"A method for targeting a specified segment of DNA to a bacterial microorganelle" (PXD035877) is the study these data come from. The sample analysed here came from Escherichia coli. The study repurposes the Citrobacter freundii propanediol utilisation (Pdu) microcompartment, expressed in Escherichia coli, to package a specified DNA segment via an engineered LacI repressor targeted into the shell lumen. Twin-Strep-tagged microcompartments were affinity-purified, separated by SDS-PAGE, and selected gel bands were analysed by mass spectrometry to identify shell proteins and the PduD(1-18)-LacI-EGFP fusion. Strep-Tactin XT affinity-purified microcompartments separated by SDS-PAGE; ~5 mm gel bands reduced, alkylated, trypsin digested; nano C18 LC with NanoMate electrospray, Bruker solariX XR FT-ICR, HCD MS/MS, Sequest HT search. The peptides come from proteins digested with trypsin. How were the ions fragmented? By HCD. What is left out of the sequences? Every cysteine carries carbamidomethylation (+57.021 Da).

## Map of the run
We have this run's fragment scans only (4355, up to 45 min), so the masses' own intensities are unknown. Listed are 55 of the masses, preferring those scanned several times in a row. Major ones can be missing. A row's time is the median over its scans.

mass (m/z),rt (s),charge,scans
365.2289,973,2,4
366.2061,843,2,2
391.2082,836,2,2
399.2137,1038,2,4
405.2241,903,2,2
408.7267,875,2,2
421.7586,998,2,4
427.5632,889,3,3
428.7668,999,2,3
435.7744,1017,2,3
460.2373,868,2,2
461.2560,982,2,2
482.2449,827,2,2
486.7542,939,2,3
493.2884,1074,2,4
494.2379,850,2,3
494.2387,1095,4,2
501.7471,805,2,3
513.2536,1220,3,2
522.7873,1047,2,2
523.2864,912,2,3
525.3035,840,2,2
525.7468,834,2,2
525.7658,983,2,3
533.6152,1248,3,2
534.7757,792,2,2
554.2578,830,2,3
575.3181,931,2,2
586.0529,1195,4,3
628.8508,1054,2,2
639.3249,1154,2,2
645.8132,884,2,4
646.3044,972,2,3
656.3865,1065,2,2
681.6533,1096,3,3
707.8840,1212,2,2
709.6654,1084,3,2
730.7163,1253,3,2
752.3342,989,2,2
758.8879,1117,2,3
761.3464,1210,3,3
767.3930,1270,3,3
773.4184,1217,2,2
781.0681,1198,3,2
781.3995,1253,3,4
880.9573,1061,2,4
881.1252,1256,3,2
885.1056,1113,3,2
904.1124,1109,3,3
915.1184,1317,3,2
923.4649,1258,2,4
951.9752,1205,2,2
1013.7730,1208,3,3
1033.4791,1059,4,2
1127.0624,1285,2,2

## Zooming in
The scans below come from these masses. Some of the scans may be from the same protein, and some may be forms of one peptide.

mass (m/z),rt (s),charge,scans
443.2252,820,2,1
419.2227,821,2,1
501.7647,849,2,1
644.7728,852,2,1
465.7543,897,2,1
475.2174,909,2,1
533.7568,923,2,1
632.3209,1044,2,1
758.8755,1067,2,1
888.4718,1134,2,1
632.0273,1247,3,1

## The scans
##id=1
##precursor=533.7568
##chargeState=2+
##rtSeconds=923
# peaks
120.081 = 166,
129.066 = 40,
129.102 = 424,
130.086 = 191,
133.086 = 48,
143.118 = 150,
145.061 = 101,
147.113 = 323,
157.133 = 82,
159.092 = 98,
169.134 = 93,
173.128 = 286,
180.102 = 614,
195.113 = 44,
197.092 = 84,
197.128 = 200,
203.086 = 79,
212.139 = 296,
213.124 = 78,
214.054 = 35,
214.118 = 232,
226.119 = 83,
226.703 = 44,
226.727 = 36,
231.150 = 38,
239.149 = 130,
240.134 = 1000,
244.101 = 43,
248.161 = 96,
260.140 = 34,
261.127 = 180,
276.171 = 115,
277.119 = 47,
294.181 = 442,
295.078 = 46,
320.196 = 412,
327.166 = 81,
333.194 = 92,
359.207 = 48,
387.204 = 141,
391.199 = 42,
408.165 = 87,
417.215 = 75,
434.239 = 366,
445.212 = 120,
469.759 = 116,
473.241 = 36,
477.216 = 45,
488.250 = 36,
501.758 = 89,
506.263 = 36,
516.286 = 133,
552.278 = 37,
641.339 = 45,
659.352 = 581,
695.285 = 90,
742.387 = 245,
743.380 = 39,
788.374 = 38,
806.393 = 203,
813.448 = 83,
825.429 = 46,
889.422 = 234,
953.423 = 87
Hits: {"IM[Oxidation]M[Oxidation]PQTWK": 0.99}
Protein: NADH-quinone oxidoreductase subunit C/D (nuoC, P33599)
Peak assignments: y1 (147.113) | y2 (333.194) | y3 (434.239) | y5 (659.352) | y6 (806.393) | y7 (953.423) | y7^2 (477.216) | b2 (261.127) | b3 (408.165) | y1-H2O (129.102) | y1-NH3 (130.086) | y3-NH3 (417.215) | y5-H2O (641.339) | y6-CH4SO (742.387) | y6-H2O (788.374) | y7-CH4SO (889.422) | b2-CH4SO (197.128) | parent-CH4SO^2 (501.758) | PQT internal (327.166) | imm. W (159.092)

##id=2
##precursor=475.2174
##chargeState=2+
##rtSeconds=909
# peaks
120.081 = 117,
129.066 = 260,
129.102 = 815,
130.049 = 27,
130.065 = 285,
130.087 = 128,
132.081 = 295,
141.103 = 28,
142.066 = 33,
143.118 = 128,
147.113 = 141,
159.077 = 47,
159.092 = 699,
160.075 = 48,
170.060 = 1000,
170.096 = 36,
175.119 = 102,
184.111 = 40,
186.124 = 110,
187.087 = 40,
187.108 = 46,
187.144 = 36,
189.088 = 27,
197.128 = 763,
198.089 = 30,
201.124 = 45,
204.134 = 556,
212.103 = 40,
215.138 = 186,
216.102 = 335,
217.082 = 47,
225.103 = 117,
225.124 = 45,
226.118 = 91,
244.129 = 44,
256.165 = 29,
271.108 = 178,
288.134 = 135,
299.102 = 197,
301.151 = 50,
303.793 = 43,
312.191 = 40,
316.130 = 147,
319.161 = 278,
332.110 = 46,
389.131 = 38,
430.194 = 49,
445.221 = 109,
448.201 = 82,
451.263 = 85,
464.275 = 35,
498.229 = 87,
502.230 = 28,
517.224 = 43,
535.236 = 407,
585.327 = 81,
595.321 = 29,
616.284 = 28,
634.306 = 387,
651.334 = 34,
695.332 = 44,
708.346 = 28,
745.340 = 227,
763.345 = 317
Hits: {"WEVSEDGK": 0.99}
Protein: Dipeptide-binding protein (dppA, P23847)
Peak assignments: y1 (147.113) | y2 (204.134) | y3 (319.161) | y4 (448.201) | y5 (535.236) | y6 (634.306) | y7 (763.345) | b2 (316.130) | b4 (502.230) | y1-H2O (129.102) | y1-NH3 (130.087) | y2-H2O (186.124) | y2-NH3 (187.108) | y3-H2O (301.151) | y4-H2O (430.194) | y5-H2O (517.224) | y7-H2O (745.340) | a2 (288.134) | SED internal (332.110) | SEDG internal (389.131) | imm. W (159.092)

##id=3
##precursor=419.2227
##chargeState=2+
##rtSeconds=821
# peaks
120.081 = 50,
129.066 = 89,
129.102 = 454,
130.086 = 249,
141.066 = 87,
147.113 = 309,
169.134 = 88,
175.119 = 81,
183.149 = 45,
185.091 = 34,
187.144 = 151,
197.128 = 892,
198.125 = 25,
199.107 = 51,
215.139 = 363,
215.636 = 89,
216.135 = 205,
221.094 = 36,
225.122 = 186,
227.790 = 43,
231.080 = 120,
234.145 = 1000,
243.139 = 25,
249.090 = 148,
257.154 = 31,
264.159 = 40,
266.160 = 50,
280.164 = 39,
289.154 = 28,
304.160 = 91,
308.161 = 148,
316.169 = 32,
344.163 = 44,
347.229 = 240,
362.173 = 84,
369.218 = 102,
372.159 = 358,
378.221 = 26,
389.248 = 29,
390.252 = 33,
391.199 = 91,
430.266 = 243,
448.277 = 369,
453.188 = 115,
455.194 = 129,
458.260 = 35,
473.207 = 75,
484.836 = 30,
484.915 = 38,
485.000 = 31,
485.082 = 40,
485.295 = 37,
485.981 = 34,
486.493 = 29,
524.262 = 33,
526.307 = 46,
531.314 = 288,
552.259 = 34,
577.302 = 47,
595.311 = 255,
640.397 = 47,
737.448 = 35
Hits: {"ELM[Oxidation]TISK": 0.99}
Protein: Dihydrolipoyllysine-residue acetyltransferase component of pyruvate dehydrogenase complex (aceF, P06959)
Peak assignments: y1 (147.113) | y2 (234.145) | y3 (347.229) | y4 (448.277) | y5 (595.311) | y1-H2O (129.102) | y1-NH3 (130.086) | y2-H2O (216.135) | y4-H2O (430.266) | y4-H2O^2 (215.636) | y5-CH4SO (531.314) | y5-H2O (577.302) | y5-H2O^2 (289.154) | b2-H2O (225.122) | b3-H2O (372.159) | b4-H2O (473.207) | a2 (215.139) | a3 (362.173) | M[Oxidation]T-CO internal (221.094) | M[Oxidation]T-H2O internal (231.080) | M[Oxidation]T internal (249.090)

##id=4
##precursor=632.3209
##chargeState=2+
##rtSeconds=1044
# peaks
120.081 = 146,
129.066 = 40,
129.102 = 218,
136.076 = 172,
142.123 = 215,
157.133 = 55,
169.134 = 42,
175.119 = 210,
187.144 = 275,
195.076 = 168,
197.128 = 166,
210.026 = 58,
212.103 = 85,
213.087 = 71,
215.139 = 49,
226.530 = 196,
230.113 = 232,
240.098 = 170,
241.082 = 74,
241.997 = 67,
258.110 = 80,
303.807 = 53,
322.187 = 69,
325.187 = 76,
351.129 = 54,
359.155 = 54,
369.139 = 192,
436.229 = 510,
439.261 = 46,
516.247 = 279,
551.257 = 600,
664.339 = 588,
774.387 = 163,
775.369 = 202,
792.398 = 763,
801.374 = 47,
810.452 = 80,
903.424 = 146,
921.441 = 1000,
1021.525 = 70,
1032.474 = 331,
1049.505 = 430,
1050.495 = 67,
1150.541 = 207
Hits: {"LTQEQLDNFR": 0.99}
Protein: Pyruvate dehydrogenase E1 component (aceE, P0AFG9)
Peak assignments: y1 (175.119) | y2 (322.187) | y3 (436.229) | y4 (551.257) | y5 (664.339) | y6 (792.398) | y7 (921.441) | y8 (1049.505) | y9 (1150.541) | b2 (215.139) | y6-H2O (774.387) | y6-NH3 (775.369) | y7-H2O (903.424) | y8-NH3 (1032.474) | y8-H2O^2 (516.247) | b2-H2O (197.128) | b3-H2O (325.187) | a2 (187.144) | TQ-H2O internal (212.103) | TQ internal (230.113) | QE-H2O internal (240.098) | QE internal (258.110) | TQE internal (359.155) | imm. F (120.081)

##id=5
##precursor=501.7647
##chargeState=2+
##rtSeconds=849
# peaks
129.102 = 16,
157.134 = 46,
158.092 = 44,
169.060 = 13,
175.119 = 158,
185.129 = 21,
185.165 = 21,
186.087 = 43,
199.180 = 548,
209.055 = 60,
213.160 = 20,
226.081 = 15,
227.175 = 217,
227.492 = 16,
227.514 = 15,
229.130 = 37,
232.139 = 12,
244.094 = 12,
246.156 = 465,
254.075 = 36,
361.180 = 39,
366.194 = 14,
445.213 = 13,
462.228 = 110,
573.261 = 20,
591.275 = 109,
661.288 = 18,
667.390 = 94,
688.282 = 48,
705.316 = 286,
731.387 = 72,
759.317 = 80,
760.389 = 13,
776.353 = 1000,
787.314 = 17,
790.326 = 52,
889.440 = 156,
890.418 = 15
Hits: {"LLANETDAR": 0.99}
Protein: Pyruvate/proton symporter BtsT (btsT, P39396)
Peak assignments: y1 (175.119) | y2 (246.156) | y3 (361.180) | y4 (462.228) | y5 (591.275) | y6 (705.316) | y7 (776.353) | y8 (889.440) | b2 (227.175) | y1-NH3 (158.092) | y2-NH3 (229.130) | y5-H2O (573.261) | y6-NH3 (688.282) | y7-NH3 (759.317) | a2 (199.180) | LA-CO internal (157.134) | LA internal (185.129) | AN internal (186.087) | NE-H2O internal (226.081) | NE internal (244.094)

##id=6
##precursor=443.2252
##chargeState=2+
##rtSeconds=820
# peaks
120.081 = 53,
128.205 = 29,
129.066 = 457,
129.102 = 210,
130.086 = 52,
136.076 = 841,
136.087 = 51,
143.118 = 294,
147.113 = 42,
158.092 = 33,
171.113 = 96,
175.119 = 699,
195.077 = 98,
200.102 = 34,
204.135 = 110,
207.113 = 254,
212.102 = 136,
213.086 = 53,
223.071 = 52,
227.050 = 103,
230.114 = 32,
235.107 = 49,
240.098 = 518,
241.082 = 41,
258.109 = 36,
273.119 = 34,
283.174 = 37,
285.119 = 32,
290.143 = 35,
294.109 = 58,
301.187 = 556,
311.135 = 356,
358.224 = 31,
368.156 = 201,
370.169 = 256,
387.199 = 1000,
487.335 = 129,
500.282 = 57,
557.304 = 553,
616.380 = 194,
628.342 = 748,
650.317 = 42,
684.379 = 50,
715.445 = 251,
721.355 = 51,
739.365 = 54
Hits: {"EQAGIPDR": 0.99}
Protein: Chaperone protein HscA (hscA, P0A6Z2)
Peak assignments: y1 (175.119) | y2 (290.143) | y3 (387.199) | y4 (500.282) | y5 (557.304) | y6 (628.342) | b2 (258.109) | y1-NH3 (158.092) | y2-NH3 (273.119) | y3-NH3 (370.169) | b2-H2O (240.098) | b2-NH3 (241.082) | b3-H2O (311.135) | b4-H2O (368.156) | a2 (230.114) | AG internal (129.066) | GI-CO internal (143.118) | GI internal (171.113) | QA internal (200.102) | PD internal (213.086)

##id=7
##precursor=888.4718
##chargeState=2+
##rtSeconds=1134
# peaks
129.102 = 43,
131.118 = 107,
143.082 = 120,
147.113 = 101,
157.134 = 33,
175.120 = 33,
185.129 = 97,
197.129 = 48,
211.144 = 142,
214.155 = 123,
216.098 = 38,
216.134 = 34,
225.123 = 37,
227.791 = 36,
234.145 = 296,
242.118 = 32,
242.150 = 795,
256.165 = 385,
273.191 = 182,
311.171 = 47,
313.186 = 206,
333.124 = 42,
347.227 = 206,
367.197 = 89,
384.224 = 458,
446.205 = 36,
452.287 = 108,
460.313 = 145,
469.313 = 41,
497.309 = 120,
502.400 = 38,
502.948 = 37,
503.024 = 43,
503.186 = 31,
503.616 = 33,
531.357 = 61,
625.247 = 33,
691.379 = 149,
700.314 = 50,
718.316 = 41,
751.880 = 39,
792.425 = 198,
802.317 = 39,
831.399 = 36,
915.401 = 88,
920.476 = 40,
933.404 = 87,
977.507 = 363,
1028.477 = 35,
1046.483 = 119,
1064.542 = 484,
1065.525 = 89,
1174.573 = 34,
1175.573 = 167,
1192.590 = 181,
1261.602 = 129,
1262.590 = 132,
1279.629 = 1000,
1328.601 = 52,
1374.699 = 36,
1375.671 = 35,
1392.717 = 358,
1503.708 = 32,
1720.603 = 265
Hits: {"AALQISQSGQTCALLSK": 0.99}
Protein: Succinate dehydrogenase flavoprotein subunit (sdhA, P0AC43)
Peak assignments: y1 (147.113) | y2 (234.145) | y3 (347.227) | y4 (460.313) | y5 (531.357) | y6 (691.379) | y7 (792.425) | y8 (920.476) | y9 (977.507) | y10 (1064.542) | y11 (1192.590) | y12 (1279.629) | y13 (1392.717) | b2 (143.082) | b3 (256.165) | b4 (384.224) | b5 (497.309) | y1-H2O (129.102) | y2-H2O (216.134) | y11-H2O (1174.573) | y11-NH3 (1175.573) | y12-NH3 (1262.590) | y13-H2O (1374.699) | y13-NH3 (1375.671) | y14-H2O^2 (751.880) | b4-NH3 (367.197) | a5 (469.313) | AL-CO internal (157.134) | AL internal (185.129) | LQ-CO internal (214.155) | SQ internal (216.098) | LQ internal (242.150) | ALQ internal (313.186) | TCA internal (333.124) | TCAL internal (446.205)

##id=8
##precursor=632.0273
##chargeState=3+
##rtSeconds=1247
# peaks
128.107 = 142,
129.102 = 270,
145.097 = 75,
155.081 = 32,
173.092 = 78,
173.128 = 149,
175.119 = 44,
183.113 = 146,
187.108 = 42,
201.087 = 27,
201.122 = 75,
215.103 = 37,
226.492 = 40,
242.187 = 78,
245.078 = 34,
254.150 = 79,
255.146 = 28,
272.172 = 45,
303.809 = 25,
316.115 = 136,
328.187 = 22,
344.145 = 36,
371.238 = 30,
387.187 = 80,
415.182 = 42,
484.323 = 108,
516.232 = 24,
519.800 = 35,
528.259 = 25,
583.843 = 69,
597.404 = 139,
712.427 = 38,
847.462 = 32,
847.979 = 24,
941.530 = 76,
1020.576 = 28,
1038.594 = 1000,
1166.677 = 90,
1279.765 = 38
Hits: {"VTAEDVLKPGTADILVPR": 0.99}
Protein: DNA-directed RNA polymerase subunit beta' (rpoC, P0A8T8)
Peak assignments: y1 (175.119) | y2 (272.172) | y3 (371.238) | y4 (484.323) | y5 (597.404) | y6 (712.427) | y9 (941.530) | y10 (1038.594) | y10^2 (519.800) | y11 (1166.677) | y11^2 (583.843) | y12 (1279.765) | y16^2 (847.462) | b2 (201.122) | b5 (516.232) | y2-NH3 (255.146) | y10-H2O (1020.576) | b2-H2O (183.113) | b3-H2O (254.150) | a2 (173.128) | TA-CO internal (145.097) | PG internal (155.081) | TA internal (173.092) | DV-CO internal (187.108) | AE internal (201.087) | DV internal (215.103) | LK internal (242.187) | DVL internal (328.187) | EDV internal (344.145) | AEDV internal (415.182)

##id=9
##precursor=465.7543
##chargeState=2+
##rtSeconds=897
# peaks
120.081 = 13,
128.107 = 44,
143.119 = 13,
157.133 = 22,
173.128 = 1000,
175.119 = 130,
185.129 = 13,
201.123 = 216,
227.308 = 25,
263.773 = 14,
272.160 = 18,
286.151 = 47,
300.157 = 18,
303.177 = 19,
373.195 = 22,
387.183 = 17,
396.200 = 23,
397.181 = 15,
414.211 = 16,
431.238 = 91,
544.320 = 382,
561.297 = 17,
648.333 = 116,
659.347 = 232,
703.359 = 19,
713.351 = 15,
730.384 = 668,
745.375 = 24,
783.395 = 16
Hits: {"SLADIQQR": 0.99}
Protein: Chaperone protein HscA (hscA, P0A6Z2)
Peak assignments: y1 (175.119) | y2 (303.177) | y3 (431.238) | y4 (544.320) | y5 (659.347) | y6 (730.384) | b2 (201.123) | b3 (272.160) | b4 (387.183) | y2-NH3 (286.151) | y3-NH3 (414.211) | y6-NH3 (713.351) | a2 (173.128) | LA-CO internal (157.133) | LA internal (185.129) | LAD internal (300.157)

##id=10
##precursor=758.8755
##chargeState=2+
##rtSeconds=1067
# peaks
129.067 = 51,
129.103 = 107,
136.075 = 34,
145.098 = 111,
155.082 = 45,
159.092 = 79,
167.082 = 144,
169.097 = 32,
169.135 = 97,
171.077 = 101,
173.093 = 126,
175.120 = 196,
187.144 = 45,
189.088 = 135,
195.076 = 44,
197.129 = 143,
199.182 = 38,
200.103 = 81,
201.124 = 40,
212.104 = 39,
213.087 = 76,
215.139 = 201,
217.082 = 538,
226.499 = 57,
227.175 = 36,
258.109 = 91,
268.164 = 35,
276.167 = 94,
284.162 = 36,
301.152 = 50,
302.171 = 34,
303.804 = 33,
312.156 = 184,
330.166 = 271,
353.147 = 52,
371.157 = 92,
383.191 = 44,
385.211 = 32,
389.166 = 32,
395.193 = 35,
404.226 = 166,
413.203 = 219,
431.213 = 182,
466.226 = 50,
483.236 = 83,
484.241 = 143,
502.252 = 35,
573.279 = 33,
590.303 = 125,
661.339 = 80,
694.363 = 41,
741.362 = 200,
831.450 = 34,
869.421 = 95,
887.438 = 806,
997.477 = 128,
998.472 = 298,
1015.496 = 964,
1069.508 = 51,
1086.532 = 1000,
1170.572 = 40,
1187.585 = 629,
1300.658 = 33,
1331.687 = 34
Hits: {"TDLTAQEPAWQTR": 0.99}
Protein: NADH-quinone oxidoreductase subunit C/D (nuoC, P33599)
Peak assignments: y1 (175.120) | y2 (276.167) | y3 (404.226) | y4 (590.303) | y5 (661.339) | y7 (887.438) | y8 (1015.496) | y9 (1086.532) | y10 (1187.585) | y11 (1300.658) | b2 (217.082) | b3 (330.166) | b4 (431.213) | b5 (502.252) | y4-NH3 (573.279) | y6-NH3 (741.362) | y7-H2O (869.421) | y8-H2O (997.477) | y8-NH3 (998.472) | y9-NH3 (1069.508) | b3-H2O (312.156) | b4-H2O (413.203) | b5-H2O (484.241) | a2 (189.088) | a3 (302.171) | TA-CO internal (145.098) | TA-H2O internal (155.082) | PA internal (169.097) | TA internal (173.093) | LT-CO internal (187.144) | LT-H2O internal (197.129) | AQ internal (200.103) | LT internal (215.139) | QE internal (258.109) | TAQ internal (301.152) | PAWQ internal (483.236) | imm. W (159.092)

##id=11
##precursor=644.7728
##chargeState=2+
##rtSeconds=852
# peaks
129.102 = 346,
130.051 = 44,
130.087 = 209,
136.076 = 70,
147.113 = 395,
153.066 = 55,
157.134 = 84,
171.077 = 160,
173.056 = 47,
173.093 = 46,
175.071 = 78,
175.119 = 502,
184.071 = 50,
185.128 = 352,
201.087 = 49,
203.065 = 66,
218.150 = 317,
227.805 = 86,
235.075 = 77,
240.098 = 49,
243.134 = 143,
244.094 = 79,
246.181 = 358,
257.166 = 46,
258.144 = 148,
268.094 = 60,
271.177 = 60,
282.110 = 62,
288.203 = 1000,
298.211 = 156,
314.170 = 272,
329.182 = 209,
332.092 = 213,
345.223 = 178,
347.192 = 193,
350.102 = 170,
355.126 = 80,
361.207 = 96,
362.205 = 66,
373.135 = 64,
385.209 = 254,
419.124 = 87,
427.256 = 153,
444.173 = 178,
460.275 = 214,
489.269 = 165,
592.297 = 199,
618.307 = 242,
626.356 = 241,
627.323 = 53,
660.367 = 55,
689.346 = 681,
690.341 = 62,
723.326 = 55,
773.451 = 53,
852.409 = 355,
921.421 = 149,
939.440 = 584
Hits: {"DSM[Oxidation]SYAEQDVK": 0.99}
Protein: Chaperone protein HscA (hscA, P0A6Z2)
Peak assignments: y1 (147.113) | y2 (246.181) | y3 (361.207) | y4 (489.269) | y5 (618.307) | y6 (689.346) | y7 (852.409) | y8 (939.440) | b2 (203.065) | b3 (350.102) | y1-H2O (129.102) | y1-NH3 (130.087) | b3-H2O (332.092) | b4-CH4SO (373.135) | b4-H2O (419.124) | a2 (175.071) | AEQD internal (444.173) | imm. Y (136.076)

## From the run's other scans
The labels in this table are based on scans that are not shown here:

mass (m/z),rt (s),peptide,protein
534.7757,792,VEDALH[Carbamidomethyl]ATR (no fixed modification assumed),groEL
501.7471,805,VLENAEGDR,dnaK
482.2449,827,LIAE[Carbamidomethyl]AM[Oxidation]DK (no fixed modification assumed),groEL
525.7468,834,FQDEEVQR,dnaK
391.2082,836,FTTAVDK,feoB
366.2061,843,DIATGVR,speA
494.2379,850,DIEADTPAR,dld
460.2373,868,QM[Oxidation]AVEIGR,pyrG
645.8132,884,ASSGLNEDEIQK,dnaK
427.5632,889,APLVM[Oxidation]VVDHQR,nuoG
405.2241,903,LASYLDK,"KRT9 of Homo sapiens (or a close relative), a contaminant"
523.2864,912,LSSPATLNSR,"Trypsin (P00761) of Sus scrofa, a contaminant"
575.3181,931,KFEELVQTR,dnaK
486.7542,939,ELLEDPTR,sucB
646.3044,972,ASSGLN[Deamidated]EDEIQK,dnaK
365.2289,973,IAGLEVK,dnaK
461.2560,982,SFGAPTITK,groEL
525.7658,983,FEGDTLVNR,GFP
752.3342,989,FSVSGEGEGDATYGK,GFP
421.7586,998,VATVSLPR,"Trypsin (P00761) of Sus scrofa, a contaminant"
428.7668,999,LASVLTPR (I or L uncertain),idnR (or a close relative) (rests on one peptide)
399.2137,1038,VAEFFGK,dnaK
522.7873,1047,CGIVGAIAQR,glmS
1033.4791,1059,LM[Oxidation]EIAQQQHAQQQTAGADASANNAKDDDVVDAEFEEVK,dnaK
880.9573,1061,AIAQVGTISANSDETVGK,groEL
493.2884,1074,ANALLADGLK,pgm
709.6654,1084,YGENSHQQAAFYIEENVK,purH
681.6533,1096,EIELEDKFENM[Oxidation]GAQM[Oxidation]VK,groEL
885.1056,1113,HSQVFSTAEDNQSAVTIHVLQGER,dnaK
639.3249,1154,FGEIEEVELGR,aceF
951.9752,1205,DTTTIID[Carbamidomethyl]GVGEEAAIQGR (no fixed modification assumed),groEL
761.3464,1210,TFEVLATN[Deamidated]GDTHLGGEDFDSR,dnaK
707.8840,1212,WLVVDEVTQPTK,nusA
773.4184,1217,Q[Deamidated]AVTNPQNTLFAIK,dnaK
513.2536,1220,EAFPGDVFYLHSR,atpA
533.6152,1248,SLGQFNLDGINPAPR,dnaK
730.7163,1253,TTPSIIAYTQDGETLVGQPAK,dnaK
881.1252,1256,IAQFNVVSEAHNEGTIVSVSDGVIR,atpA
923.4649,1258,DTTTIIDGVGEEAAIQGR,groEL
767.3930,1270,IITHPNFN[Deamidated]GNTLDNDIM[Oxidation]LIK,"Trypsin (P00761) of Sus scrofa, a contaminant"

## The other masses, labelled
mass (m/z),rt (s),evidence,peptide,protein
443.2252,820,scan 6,EQAGIPDR,hscA
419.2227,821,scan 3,ELM[Oxidation]TISK,aceF
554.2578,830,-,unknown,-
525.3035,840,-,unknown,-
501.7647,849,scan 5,LLANETDAR,btsT
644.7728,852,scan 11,DSM[Oxidation]SYAEQDVK,hscA
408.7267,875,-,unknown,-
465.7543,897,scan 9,SLADIQQR,hscA
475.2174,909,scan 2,WEVSEDGK,dppA
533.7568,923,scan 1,IM[Oxidation]M[Oxidation]PQTWK,nuoC
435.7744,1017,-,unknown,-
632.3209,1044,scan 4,LTQEQLDNFR,aceE
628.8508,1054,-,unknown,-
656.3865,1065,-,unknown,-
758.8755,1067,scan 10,TDLTAQEPAWQTR,nuoC
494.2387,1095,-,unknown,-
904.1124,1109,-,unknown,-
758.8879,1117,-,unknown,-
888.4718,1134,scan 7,AALQISQSGQTCALLSK,sdhA
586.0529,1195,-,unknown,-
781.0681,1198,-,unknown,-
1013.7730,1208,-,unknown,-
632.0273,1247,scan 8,VTAEDVLKPGTADILVPR,rpoC
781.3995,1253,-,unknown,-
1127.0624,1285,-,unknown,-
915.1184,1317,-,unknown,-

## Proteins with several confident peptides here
- Scans 1 and 10: 2 peptides of NADH-quinone oxidoreductase subunit C/D (nuoC, P33599). These scans cover residues 2-14 and 154-161 of its 596 residues.
- Scans 6, 9 and 11: 3 peptides of Chaperone protein HscA (hscA, P0A6Z2). These scans cover residues 92-99, 251-258 and 515-525 of its 616 residues.